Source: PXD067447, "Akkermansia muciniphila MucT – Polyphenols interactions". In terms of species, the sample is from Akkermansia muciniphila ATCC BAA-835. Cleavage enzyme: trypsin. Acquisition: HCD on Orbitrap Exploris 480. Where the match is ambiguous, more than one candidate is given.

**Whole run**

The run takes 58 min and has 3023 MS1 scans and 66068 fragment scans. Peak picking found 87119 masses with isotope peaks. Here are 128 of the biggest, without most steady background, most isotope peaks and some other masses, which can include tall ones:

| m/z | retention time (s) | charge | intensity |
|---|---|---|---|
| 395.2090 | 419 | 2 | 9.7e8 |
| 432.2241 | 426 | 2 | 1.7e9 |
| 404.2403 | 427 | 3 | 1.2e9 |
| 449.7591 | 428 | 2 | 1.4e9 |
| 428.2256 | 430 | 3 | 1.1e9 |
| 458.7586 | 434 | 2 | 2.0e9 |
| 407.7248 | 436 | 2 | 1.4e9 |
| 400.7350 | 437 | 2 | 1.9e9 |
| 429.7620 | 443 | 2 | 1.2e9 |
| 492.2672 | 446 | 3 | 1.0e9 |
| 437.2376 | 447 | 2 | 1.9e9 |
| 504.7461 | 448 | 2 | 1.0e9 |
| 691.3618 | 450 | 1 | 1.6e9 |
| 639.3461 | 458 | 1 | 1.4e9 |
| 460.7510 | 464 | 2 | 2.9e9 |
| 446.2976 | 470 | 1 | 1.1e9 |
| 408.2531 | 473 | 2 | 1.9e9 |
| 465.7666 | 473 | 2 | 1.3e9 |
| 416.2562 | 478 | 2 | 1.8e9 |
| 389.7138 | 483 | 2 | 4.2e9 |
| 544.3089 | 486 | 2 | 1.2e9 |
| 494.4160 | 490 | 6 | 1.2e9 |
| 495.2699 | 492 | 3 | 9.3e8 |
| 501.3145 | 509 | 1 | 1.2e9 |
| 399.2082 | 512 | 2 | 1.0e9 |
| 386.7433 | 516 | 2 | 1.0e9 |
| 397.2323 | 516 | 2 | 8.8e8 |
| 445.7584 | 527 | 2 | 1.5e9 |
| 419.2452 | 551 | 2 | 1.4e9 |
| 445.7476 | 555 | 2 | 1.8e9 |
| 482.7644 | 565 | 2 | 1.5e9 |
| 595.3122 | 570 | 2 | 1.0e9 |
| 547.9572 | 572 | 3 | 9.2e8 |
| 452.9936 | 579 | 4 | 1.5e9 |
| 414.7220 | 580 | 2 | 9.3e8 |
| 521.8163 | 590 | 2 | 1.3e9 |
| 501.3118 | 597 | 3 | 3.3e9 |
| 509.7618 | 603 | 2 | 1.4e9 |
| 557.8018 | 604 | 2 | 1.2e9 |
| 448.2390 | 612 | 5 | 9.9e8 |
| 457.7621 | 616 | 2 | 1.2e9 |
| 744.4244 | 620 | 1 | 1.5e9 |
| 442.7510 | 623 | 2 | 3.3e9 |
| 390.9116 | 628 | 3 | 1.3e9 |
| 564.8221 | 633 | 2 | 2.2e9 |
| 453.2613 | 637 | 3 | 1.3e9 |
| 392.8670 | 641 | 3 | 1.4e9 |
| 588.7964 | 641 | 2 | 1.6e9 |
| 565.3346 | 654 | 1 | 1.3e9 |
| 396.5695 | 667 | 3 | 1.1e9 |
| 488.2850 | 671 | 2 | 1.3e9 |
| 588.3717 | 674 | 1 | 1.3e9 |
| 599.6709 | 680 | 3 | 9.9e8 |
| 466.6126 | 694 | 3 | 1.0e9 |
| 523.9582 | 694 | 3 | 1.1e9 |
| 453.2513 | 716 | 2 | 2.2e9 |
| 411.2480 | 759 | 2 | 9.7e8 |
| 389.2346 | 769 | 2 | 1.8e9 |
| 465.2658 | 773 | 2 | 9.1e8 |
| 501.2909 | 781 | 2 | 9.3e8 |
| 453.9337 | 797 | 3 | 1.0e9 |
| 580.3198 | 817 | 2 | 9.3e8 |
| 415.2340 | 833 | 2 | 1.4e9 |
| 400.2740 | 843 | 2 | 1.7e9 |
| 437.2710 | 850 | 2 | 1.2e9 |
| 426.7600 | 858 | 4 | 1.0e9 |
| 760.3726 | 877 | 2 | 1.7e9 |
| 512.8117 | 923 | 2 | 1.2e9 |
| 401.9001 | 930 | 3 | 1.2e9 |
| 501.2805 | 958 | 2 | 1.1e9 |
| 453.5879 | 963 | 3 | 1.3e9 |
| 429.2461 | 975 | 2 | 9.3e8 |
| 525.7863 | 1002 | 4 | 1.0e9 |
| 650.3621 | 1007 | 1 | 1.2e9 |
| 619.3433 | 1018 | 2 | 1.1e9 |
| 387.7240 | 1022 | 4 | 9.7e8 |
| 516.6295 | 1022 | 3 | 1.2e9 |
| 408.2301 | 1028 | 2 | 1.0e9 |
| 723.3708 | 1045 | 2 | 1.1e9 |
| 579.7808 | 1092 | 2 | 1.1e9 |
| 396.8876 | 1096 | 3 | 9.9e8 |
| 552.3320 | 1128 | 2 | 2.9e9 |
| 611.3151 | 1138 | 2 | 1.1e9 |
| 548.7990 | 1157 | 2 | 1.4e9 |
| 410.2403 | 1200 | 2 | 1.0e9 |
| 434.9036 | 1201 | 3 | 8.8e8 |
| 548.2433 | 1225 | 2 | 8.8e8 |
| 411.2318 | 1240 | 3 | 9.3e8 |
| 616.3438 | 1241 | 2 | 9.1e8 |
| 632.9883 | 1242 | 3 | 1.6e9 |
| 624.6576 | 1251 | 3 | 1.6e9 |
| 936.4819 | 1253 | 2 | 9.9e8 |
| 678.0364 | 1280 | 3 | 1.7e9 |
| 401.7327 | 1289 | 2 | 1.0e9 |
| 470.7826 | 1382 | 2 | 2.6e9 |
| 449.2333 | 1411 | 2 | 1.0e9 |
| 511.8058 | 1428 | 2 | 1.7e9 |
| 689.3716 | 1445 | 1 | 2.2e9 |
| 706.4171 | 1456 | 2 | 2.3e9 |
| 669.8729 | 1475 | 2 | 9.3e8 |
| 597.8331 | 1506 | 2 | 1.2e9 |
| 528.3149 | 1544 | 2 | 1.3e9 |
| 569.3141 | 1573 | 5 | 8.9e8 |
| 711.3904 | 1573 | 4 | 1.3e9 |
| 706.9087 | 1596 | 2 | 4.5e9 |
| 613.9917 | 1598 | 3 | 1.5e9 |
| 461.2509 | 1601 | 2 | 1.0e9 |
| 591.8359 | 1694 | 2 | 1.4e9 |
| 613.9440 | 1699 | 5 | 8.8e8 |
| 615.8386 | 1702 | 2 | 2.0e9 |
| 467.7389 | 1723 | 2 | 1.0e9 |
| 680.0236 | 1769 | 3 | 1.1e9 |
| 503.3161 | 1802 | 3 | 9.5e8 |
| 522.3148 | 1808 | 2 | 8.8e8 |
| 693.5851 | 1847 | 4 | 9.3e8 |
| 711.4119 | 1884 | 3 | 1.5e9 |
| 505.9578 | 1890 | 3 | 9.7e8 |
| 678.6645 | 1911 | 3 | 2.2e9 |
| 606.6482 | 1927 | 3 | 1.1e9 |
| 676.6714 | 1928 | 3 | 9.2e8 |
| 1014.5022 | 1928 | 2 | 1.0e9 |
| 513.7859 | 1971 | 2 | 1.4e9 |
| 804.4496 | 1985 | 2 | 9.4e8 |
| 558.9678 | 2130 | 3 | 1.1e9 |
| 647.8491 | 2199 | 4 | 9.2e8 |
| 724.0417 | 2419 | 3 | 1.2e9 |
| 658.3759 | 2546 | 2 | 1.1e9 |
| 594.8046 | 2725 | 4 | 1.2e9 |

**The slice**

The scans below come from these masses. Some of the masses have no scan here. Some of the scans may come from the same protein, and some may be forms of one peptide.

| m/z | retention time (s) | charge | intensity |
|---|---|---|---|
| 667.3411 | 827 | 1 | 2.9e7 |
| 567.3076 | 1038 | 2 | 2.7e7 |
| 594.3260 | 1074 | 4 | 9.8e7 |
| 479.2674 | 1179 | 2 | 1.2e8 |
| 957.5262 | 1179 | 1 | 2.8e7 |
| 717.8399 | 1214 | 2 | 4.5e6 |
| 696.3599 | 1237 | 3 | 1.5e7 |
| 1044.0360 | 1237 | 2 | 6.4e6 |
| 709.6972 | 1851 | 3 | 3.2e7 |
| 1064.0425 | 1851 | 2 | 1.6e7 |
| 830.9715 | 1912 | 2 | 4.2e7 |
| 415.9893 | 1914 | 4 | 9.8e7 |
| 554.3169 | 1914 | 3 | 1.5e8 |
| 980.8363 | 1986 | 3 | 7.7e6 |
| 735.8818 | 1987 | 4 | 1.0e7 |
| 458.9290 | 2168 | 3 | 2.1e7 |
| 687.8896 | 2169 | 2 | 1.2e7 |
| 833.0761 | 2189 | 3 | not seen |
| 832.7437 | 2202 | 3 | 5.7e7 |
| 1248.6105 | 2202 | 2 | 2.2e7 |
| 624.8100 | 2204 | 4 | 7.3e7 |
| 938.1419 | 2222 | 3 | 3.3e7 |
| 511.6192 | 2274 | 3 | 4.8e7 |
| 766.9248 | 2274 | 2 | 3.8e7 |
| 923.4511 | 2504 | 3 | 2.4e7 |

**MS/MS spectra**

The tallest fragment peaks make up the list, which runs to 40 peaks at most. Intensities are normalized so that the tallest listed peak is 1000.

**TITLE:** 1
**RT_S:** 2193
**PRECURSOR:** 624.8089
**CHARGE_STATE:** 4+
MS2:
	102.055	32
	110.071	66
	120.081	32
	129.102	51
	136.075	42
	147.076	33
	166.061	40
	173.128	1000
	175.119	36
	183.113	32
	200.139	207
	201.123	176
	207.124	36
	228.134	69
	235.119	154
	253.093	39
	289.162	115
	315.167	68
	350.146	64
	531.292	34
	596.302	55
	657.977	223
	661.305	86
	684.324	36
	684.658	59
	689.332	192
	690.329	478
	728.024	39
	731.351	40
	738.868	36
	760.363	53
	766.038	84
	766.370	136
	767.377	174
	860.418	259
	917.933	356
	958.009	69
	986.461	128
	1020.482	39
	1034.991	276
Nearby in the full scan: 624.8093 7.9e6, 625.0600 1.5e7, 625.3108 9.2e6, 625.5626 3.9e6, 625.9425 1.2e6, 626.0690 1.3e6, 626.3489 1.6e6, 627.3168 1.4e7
Fragment matches: 173.128 [a2], 690.329 [y17 3+], 917.933 [y15 2+], 1034.991 [y17 2+], 860.418 [y14 2+], 657.977 [y16 3+], 200.139 [internal LN-CO], 689.332 [y11 2+], 201.123 [b2], 767.377 [y13 2+], 235.119 [internal PH], 766.370 [b14-H2O 2+], 986.461 [y16 2+], 289.162 [y2], 766.038 [y19 3+], 228.134 [internal LN], 315.167 [b3], 110.071 [immonium H], 350.146 [internal PHD], 596.302 [y9 2+], 760.363 [b7-NH3], 253.093 [internal HD], 1020.482 [b9], 728.024 [y18 3+], 175.119 [y1], 207.124 [internal PH-CO], 738.868 [y12 2+], 531.292 [y4], 102.055 [immonium E], 183.113 [b2-H2O], 120.081 [immonium F]
ID: SLNLPHDWGVEGPFRMEIENR (confidence 99%)

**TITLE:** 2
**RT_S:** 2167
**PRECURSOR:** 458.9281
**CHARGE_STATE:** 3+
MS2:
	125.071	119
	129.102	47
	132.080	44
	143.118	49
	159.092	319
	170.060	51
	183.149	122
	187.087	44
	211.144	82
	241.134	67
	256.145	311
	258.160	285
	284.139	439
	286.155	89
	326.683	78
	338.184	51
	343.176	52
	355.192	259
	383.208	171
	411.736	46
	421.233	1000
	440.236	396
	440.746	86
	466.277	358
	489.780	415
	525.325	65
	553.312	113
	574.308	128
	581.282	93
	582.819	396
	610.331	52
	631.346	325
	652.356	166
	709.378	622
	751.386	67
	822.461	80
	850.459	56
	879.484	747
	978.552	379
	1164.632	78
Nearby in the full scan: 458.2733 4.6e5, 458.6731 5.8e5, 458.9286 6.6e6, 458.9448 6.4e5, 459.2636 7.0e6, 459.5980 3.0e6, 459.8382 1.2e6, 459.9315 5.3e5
Fragment matches: 421.233 [y10 3+], 879.484 [y7], 709.378 [y5], 284.139 [internal PW], 489.780 [y8 2+], 582.819 [y9 2+], 978.552 [y8], 466.277 [y3], 631.346 [y10 2+], 159.092 [immonium W], 256.145 [internal PW-CO], 258.160 [internal WV-CO], 355.192 [y5 2+], 383.208 [internal PWV], 652.356 [y4], 574.308 [y9-NH3 2+], 183.149 [a2], 553.312 [b5], 286.155 [internal WV], 211.144 [b2], 822.461 [y6], 1164.632 [y9], 326.683 [y4 2+], 610.331 [internal PWVGIG], 343.176 [internal WVG], 129.102 [y1-H2O], 411.736 [y6 2+]
ID: LPWVGIGWYRK (confidence 99%)

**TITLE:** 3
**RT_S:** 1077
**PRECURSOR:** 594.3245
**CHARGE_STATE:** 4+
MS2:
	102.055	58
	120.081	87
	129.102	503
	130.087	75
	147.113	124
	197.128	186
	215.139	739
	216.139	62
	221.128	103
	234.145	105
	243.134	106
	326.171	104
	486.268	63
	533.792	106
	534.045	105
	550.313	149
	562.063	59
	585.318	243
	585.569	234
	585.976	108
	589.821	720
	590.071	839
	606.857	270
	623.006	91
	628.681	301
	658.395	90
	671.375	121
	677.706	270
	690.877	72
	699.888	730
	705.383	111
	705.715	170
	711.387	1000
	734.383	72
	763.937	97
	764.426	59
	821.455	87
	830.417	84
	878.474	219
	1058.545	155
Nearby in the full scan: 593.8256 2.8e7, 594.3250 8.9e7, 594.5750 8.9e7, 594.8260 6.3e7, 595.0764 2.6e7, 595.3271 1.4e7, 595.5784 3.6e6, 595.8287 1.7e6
Fragment matches: 711.387 [y20 3+], 590.071 [precursor-NH3 4+], 215.139 [a2], 699.888 [y14 2+], 589.821 [precursor-H2O 4+], 129.102 [y1-H2O], 628.681 [y18 3+], 606.857 [y12 2+], 677.706 [y19 3+], 878.474 [y17 2+], 550.313 [y11 2+], 147.113 [y1], 671.375 [y13 2+], 585.976 [y17 3+], 243.134 [b2], 533.792 [y20 4+], 534.045 [y20 4+ isotope], 234.145 [y2], 326.171 [b8 3+], 763.937 [y15 2+], 120.081 [immonium F], 821.455 [b14 2+], 130.087 [y1-NH3], 690.877 [y14-H2O 2+], 486.268 [internal KNDK], 562.063 [y21 4+], 102.055 [a1]
ID: EITFKNDKGEIIRPQAATGASK (confidence 55%); alternatively EITFKNDKGEIIRPQAAAGTSK (confidence 35%)
More than one peptide fits the precursor and some of the fragments.

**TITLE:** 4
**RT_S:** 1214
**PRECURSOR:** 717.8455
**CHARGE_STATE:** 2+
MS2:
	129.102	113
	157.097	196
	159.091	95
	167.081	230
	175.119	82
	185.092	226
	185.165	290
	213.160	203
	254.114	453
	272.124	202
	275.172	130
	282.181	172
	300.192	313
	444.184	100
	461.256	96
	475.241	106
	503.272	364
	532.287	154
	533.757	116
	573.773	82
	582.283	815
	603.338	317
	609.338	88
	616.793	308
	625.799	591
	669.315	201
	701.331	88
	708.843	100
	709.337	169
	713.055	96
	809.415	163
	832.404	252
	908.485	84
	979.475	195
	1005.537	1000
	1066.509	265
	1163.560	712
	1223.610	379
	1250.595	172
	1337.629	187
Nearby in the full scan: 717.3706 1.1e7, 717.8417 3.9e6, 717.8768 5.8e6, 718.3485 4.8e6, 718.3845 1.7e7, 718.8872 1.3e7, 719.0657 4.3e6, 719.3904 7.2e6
Fragment matches: 582.283 [y9 2+], 1163.560 [y9], 625.799 [y10 2+], 254.114 [b3-H2O], 603.338 [y4], 616.793 [y10-H2O 2+], 1066.509 [y8], 832.404 [y6], 167.081 [b2-H2O], 185.092 [b2], 272.124 [b3], 669.315 [y11 2+], 157.097 [a2], 979.475 [y7], 1337.629 [y11], 1250.595 [y10], 533.757 [y8 2+], 475.241 [y3], 708.843 [precursor-H2O 2+], 159.091 [immonium W], 701.331 [y5-NH3], 175.119 [y1], 573.773 [y9-NH3 2+]
ID: PSSPSFNDKNWR (confidence 99%)

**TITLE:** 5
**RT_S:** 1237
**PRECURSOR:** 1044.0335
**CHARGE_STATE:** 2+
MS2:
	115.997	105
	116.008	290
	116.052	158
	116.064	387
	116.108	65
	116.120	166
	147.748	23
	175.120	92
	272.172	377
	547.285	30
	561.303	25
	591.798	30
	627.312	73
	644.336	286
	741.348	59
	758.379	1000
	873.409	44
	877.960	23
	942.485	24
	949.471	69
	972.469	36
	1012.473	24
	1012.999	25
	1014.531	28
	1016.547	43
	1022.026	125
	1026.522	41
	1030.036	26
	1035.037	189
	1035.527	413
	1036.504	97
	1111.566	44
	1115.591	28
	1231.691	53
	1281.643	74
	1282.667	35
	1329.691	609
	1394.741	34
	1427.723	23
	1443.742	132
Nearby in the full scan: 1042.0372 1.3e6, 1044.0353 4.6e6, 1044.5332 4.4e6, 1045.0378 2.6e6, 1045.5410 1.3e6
Fragment matches: 758.379 [y7], 1329.691 [b12], 1035.527 [precursor-NH3 2+], 644.336 [y6], 1035.037 [precursor-H2O 2+], 1443.742 [b13], 175.120 [y1], 1281.643 [y12-NH3], 627.312 [y6-NH3], 741.348 [y7-NH3], 1111.566 [y10-NH3], 873.409 [y8], 972.469 [y9], 1394.741 [y13-NH3], 547.285 [y5], 1115.591 [b10], 942.485 [b9-NH3], 877.960 [y16 2+]
ID: FGQQNTIAVRVDNPPSTSR (confidence 90%)

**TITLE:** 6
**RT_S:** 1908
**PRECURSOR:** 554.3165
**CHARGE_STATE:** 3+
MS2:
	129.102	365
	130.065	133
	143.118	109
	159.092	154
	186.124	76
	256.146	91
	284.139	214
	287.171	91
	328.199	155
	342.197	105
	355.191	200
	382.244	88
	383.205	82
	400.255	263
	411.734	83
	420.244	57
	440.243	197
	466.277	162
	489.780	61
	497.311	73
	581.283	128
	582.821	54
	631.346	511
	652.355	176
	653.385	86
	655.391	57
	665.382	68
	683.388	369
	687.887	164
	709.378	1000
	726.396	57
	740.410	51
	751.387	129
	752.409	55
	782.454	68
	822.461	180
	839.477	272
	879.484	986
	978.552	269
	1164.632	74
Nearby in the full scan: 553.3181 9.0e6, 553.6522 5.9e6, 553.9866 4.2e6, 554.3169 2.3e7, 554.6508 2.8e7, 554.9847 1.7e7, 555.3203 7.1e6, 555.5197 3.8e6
Compared with scan 2, this peptide measures about 286.17 Da heavier. Shared peaks include that scan's y6, y6 2+, y7, y8, y8 2+, y9, y9 2+ and y10 2+. Shifted by that mass: scan 2's b2 to 497.311 (b5 here), b5 to 839.477 (b8 here).
Fragment matches: 709.378 [y5], 879.484 [y7], 631.346 [y10 2+], 683.388 [b6], 129.102 [y1-H2O], 839.477 [b8], 978.552 [y8], 400.255 [b4], 284.139 [internal PW], 355.191 [y5 2+], 440.243 [y7 2+], 822.461 [y6], 652.355 [y4], 687.887 [y11 2+], 466.277 [y3], 159.092 [immonium W], 342.197 [b6 2+], 256.146 [internal PW-CO], 287.171 [b3], 382.244 [b4-H2O], 411.734 [y6 2+], 383.205 [internal PWV], 186.124 [internal GK], 1164.632 [y9], 497.311 [b5], 665.382 [b6-H2O], 782.454 [b7], 489.780 [y8 2+], 420.244 [b8 2+], 655.391 [a6], 582.821 [y9 2+]
ID: TGKLPWVGIGWYRK (confidence 99%)

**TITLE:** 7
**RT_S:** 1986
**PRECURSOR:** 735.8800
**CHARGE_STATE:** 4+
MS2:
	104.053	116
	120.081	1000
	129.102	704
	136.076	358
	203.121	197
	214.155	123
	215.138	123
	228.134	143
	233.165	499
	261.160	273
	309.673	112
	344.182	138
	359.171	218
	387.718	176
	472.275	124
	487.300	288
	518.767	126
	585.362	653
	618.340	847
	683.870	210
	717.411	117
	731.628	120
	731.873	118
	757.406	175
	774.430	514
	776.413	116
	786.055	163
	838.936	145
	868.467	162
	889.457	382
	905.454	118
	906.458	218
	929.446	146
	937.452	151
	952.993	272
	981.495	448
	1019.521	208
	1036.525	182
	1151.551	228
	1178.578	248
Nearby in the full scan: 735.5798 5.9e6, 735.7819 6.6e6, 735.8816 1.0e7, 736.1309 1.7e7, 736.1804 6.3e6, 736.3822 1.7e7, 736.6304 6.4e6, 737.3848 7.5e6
Fragment matches: 120.081 [immonium F], 618.340 [y5], 129.102 [y1-H2O], 585.362 [b5], 774.430 [y7], 889.457 [y8], 136.076 [immonium Y], 487.300 [y4], 952.993 [b17 2+], 1178.578 [y21 2+], 1151.551 [y10], 683.870 [b13 2+], 1036.525 [y9], 387.718 [y7 2+], 757.406 [b14 2+], 786.055 [y21 3+], 937.452 [y16 2+], 838.936 [b15 2+], 344.182 [internal TLE], 518.767 [y9 2+], 472.275 [b4], 215.138 [internal TL], 731.628 [precursor-NH3 4+], 731.873 [precursor-NH3 4+ isotope], 717.411 [y6], 104.053 [immonium M], 309.673 [y5 2+]
ID: KTLEIPADAKGNQFYLDFDGVMSRPK (confidence 99%)

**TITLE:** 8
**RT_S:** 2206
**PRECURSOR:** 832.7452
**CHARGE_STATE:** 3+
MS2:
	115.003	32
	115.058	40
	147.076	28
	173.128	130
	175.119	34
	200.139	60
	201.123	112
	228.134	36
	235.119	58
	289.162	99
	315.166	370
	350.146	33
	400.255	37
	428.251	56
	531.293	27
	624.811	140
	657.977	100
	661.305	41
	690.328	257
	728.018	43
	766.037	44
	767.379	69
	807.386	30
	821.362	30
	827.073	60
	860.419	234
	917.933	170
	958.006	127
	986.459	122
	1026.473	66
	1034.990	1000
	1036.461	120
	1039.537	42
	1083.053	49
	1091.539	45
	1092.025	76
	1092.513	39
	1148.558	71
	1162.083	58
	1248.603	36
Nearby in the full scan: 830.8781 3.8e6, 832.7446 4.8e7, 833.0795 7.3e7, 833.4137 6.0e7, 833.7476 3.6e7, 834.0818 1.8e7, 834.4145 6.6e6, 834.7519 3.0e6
The same neutral mass as scan 1, at another charge and at about the same time. The peaks in common include scan 1's y4, y13 2+, y14 2+, y15 2+, y16 2+, y17 2+, y18 3+ and y19 3+.
Fragment matches: 1034.990 [y17 2+], 315.166 [b3], 860.419 [y14 2+], 917.933 [y15 2+], 624.811 [b11 2+], 173.128 [a2], 986.459 [y16 2+], 201.123 [b2], 289.162 [y2], 1148.558 [y19 2+], 767.379 [y13 2+], 1026.473 [y17-NH3 2+], 827.073 [precursor-NH3 3+], 200.139 [internal LN-CO], 235.119 [internal PH], 428.251 [b4], 1091.539 [y18 2+], 766.037 [y19 3+], 728.018 [y18 3+], 400.255 [a4], 228.134 [internal LN], 1248.603 [b11], 175.119 [y1], 350.146 [internal PHD], 531.293 [y4]
ID: SLNLPHDWGVEGPFRMEIENR (confidence 99%)

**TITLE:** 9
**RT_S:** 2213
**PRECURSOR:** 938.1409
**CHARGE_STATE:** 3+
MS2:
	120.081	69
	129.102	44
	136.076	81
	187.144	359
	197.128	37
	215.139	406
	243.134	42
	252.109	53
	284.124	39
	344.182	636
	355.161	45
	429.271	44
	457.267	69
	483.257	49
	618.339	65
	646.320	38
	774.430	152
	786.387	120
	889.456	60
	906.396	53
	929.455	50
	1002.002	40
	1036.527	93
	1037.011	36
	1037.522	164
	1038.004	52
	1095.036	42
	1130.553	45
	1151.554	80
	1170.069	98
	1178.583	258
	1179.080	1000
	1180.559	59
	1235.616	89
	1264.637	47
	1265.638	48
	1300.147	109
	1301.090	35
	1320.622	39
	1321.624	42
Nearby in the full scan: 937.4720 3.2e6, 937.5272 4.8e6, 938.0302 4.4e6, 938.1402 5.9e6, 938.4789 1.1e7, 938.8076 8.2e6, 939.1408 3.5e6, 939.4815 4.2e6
Compared with scan 7, this peptide measures about 128.09 Da lighter. The peaks in common include that scan's y5, y7, y8, y9, y10 and y21 2+. Shifted by that mass: that scan's b4 to 344.182 (b3 here), b5 to 457.267 (b4 here).
Fragment matches: 344.182 [b3], 215.139 [b2], 187.144 [a2], 1178.583 [y21 2+], 774.430 [y7], 1170.069 [y21-NH3 2+], 1036.527 [y9], 136.076 [immonium Y], 1151.554 [y10], 120.081 [immonium F], 457.267 [b4], 618.339 [y5], 889.456 [y8], 483.257 [internal PADAK], 1265.638 [y11 isotope], 1264.637 [y11], 355.161 [internal PADA], 429.271 [a4], 129.102 [y1-H2O], 243.134 [internal LE], 284.124 [internal PAD], 197.128 [b2-H2O], 1037.011 [y18 2+]
ID: TLEIPADAKGNQFYLDFDGVMSRPK (confidence 90%)

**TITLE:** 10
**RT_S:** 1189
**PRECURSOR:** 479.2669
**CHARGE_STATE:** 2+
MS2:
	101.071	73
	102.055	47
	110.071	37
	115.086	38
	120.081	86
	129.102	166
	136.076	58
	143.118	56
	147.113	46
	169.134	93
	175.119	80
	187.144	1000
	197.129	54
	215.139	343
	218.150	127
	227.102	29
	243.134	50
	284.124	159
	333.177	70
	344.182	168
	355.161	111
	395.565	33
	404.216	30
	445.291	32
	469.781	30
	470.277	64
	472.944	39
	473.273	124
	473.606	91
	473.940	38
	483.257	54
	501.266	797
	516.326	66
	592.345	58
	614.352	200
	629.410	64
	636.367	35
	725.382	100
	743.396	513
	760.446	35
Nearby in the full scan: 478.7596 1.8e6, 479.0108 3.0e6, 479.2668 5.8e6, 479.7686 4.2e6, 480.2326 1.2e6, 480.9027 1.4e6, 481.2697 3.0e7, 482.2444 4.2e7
Fragment matches: 187.144 [a2], 501.266 [y5], 743.396 [y7], 215.139 [b2], 614.352 [y6], 344.182 [b3], 129.102 [y1-H2O], 284.124 [internal PAD], 218.150 [y2], 355.161 [internal PADA], 725.382 [y7-H2O], 333.177 [y3], 197.129 [b2-H2O], 483.257 [y5-H2O], 243.134 [internal LE], 102.055 [immonium E], 147.113 [y1], 404.216 [y4]
ID: TLEIPADAK (confidence 99%)

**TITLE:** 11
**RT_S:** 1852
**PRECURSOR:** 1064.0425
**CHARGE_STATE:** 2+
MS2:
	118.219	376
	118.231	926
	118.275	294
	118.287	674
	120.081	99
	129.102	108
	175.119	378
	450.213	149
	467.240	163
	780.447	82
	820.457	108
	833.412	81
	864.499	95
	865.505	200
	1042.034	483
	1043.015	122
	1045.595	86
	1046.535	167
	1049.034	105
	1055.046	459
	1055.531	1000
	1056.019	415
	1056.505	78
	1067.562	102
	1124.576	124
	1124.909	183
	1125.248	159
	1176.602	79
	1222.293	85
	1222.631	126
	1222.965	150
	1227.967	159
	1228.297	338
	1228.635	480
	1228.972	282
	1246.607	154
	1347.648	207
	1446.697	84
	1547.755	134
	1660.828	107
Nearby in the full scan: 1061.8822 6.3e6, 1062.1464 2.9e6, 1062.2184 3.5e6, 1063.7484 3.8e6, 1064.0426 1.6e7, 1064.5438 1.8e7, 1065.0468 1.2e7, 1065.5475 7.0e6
Fragment matches: 1055.531 [precursor-NH3 2+], 1055.046 [precursor-H2O 2+], 175.119 [y1], 1347.648 [y12], 467.240 [b3], 1246.607 [y11], 450.213 [b3-NH3], 1547.755 [y14], 1660.828 [y15], 120.081 [immonium F], 1446.697 [y13], 780.447 [b6], 833.412 [y7]
ID: YFRITVTGNNQSNWASIR (confidence 90%)

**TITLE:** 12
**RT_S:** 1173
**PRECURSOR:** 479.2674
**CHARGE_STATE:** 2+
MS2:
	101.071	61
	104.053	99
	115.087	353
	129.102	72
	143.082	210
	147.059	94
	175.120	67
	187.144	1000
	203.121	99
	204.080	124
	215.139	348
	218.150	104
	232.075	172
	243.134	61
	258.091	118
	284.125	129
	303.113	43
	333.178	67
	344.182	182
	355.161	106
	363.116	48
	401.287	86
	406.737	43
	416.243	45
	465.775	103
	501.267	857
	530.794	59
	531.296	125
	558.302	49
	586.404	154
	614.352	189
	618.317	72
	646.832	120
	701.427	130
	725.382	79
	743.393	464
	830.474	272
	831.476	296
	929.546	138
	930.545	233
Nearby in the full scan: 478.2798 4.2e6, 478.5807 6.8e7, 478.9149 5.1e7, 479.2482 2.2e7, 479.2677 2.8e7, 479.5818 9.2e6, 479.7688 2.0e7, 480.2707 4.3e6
Same precursor as scan 10 and at about the same time. The peaks in common include scan 10's b2, b3, y2, y3, y5, y6 and y7.
Fragment matches: 187.144 [a2], 501.267 [y5], 743.393 [y7], 215.139 [b2], 614.352 [y6], 344.182 [b3], 284.125 [internal PAD], 355.161 [internal PADA], 218.150 [y2], 725.382 [y7-H2O], 129.102 [y1-H2O], 333.178 [y3], 243.134 [internal LE]
ID: TLEIPADAK (confidence 99%)

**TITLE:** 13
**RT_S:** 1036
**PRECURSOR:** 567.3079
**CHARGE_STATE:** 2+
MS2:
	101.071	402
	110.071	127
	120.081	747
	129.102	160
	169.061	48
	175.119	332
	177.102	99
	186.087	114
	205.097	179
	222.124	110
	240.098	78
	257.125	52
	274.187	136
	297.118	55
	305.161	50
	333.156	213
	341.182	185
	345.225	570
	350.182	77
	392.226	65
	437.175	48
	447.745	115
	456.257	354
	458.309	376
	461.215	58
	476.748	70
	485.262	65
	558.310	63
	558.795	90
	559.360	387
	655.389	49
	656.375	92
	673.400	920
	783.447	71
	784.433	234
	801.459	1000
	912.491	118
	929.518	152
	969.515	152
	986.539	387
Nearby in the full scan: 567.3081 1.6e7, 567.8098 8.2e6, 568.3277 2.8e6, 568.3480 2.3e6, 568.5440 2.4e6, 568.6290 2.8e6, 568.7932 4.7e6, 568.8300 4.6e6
Fragment matches: 801.459 [y7], 673.400 [y6], 120.081 [immonium F], 345.225 [y3], 101.071 [immonium Q], 559.360 [y5], 986.539 [y9], 458.309 [y4], 456.257 [y8-H2O 2+], 175.119 [y1], 784.433 [y7-NH3], 333.156 [b3], 205.097 [b2], 969.515 [y9-NH3], 929.518 [y8], 274.187 [y2], 912.491 [y8-NH3], 186.087 [internal GQ], 177.102 [a2], 656.375 [y6-NH3], 558.795 [precursor-NH3 2+], 783.447 [y7-H2O], 392.226 [y7-H2O 2+], 485.262 [y9-NH3 2+], 461.215 [b4], 257.125 [internal QQ], 305.161 [a3], 655.389 [y6-H2O]
ID: FGQQNTIAVR (confidence 99%)

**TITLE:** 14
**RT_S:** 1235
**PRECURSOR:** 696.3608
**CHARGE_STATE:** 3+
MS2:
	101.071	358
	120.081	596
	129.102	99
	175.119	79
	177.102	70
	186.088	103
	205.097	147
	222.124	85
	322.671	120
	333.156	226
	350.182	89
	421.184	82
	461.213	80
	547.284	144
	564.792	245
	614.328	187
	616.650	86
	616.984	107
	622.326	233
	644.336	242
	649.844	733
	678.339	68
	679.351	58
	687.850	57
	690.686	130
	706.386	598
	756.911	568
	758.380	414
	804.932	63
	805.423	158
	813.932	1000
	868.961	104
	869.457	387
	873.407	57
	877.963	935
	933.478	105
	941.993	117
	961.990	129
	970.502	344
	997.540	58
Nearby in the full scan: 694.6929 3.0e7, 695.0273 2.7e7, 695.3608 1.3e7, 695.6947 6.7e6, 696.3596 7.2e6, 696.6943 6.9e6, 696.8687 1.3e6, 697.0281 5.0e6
The same neutral mass as scan 5, at another charge and at about the same time. Shared peaks include scan 5's y1, y5, y6, y7, y8 and y16 2+.
Fragment matches: 813.932 [y15 2+], 877.963 [y16 2+], 649.844 [y12 2+], 706.386 [y13 2+], 120.081 [immonium F], 756.911 [y14 2+], 758.380 [y7], 869.457 [y16-NH3 2+], 101.071 [immonium Q], 970.502 [y18 2+], 564.792 [y10 2+], 644.336 [y6], 333.156 [b3], 614.328 [y11 2+], 805.423 [y15-NH3 2+], 205.097 [b2], 547.284 [y5], 690.686 [precursor-NH3 3+], 961.990 [y18-NH3 2+], 322.671 [y6 2+], 941.993 [y17 2+], 933.478 [y17-NH3 2+], 868.961 [y16-H2O 2+], 186.088 [internal GQ], 461.213 [b4], 175.119 [y1], 177.102 [a2], 804.932 [y15-H2O 2+], 873.407 [y8]
ID: FGQQNTIAVRVDNPPSTSR (confidence 99%)

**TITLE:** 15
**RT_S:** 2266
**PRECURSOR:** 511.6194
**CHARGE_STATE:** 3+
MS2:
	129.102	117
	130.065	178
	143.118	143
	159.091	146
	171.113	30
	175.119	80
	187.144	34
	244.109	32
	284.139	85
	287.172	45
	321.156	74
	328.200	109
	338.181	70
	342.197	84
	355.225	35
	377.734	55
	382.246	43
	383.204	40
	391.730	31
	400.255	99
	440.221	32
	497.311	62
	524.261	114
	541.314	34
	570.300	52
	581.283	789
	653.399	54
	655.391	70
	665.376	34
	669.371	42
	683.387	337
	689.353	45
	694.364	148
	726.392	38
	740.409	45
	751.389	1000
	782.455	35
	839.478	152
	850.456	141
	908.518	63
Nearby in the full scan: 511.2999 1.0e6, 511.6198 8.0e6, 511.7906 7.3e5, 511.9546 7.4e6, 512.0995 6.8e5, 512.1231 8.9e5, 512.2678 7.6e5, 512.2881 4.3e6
Compared with scan 6, the neutral mass is about 128.09 Da lighter. Shared peaks include scan 6's b3, b4, b5, b6, b6 2+, b7 and b8. Moved by the same mass: scan 6's y3 to 338.181 (y2 here), y4 to 524.261 (y3 here), y5 to 581.283 (y4 here), y6 to 694.364 (y5 here), y7 to 751.389 (y6 here).
Fragment matches: 751.389 [y6], 581.283 [y4], 683.387 [b6], 839.478 [b8], 694.364 [y5], 159.091 [immonium W], 143.118 [internal GI-CO], 850.456 [y7], 524.261 [y3], 400.255 [b4], 284.139 [internal PW], 342.197 [b6 2+], 175.119 [y1], 321.156 [y2-NH3], 655.391 [a6], 338.181 [y2], 497.311 [b5], 287.172 [b3], 382.246 [b4-H2O], 782.455 [b7], 665.376 [b6-H2O], 244.109 [internal GW], 391.730 [b7 2+], 171.113 [internal GI]
ID: TGKLPWVGIGWYR (confidence 99%)

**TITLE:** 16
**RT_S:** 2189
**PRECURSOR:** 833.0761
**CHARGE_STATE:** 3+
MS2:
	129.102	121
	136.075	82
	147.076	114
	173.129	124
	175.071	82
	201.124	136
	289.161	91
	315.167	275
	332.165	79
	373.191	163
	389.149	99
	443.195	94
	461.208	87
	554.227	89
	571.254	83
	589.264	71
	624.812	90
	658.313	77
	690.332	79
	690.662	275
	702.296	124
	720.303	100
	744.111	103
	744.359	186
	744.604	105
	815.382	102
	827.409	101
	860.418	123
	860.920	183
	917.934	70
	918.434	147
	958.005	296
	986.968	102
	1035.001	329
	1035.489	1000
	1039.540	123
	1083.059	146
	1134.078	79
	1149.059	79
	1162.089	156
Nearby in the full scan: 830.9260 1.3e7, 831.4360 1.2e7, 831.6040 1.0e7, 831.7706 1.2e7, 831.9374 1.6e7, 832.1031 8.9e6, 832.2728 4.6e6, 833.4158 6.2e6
Fragment matches: no ion series assigned
ID: no confident match

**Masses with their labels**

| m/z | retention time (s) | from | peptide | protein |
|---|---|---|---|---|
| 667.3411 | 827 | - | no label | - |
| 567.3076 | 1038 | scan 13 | FGQQNTIAVR | Glycoside hydrolase family 2 sugar binding (B2UMS6) |
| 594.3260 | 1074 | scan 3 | EITFKNDKGEIIRPQAATGASK (uncertain) | - |
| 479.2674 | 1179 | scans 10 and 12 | TLEIPADAK | Glycoside hydrolase family 2 sugar binding (B2UMS6) |
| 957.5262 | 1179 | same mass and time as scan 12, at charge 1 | TLEIPADAK | Glycoside hydrolase family 2 sugar binding (B2UMS6) |
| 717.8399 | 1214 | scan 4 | PSSPSFNDKNWR | Glycoside hydrolase family 2 sugar binding (B2UMS6) |
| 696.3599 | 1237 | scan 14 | FGQQNTIAVRVDNPPSTSR | Glycoside hydrolase family 2 sugar binding (B2UMS6) |
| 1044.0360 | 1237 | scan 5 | FGQQNTIAVRVDNPPSTSR | Glycoside hydrolase family 2 sugar binding (B2UMS6) |
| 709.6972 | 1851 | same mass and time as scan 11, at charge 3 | YFRITVTGNNQSNWASIR | Glycoside hydrolase family 2 sugar binding (B2UMS6) |
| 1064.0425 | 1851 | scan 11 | YFRITVTGNNQSNWASIR | Glycoside hydrolase family 2 sugar binding (B2UMS6) |
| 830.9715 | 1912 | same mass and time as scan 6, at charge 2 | TGKLPWVGIGWYRK | Glycoside hydrolase family 2 sugar binding (B2UMS6) |
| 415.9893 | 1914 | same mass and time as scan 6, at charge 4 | TGKLPWVGIGWYRK | Glycoside hydrolase family 2 sugar binding (B2UMS6) |
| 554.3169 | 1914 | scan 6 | TGKLPWVGIGWYRK | Glycoside hydrolase family 2 sugar binding (B2UMS6) |
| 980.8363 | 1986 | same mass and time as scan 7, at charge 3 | KTLEIPADAKGNQFYLDFDGVMSRPK | Glycoside hydrolase family 2 sugar binding (B2UMS6) |
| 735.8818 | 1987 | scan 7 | KTLEIPADAKGNQFYLDFDGVMSRPK | Glycoside hydrolase family 2 sugar binding (B2UMS6) |
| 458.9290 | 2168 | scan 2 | LPWVGIGWYRK | Glycoside hydrolase family 2 sugar binding (B2UMS6) |
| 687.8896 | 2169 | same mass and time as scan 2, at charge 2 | LPWVGIGWYRK | Glycoside hydrolase family 2 sugar binding (B2UMS6) |
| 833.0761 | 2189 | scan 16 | no label | - |
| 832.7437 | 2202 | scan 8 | SLNLPHDWGVEGPFRMEIENR | Glycoside hydrolase family 2 sugar binding (B2UMS6) |
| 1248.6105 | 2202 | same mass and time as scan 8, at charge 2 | SLNLPHDWGVEGPFRMEIENR | Glycoside hydrolase family 2 sugar binding (B2UMS6) |
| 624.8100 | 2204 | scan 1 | SLNLPHDWGVEGPFRMEIENR | Glycoside hydrolase family 2 sugar binding (B2UMS6) |
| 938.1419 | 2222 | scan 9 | TLEIPADAKGNQFYLDFDGVMSRPK | Glycoside hydrolase family 2 sugar binding (B2UMS6) |
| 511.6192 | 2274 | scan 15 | TGKLPWVGIGWYR | Glycoside hydrolase family 2 sugar binding (B2UMS6) |
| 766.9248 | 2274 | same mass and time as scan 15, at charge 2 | TGKLPWVGIGWYR | Glycoside hydrolase family 2 sugar binding (B2UMS6) |
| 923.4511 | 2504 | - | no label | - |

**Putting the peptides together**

- Scans 1, 2, 4, 5, 6, 7, 8, 9, 10, 11, 12, 13, 14 and 15: 11 peptides of Glycoside hydrolase family 2 sugar binding (Amuc_0290, B2UMS6). These scans cover residues 158-175, 201-272 and 300-318 of its 986 residues.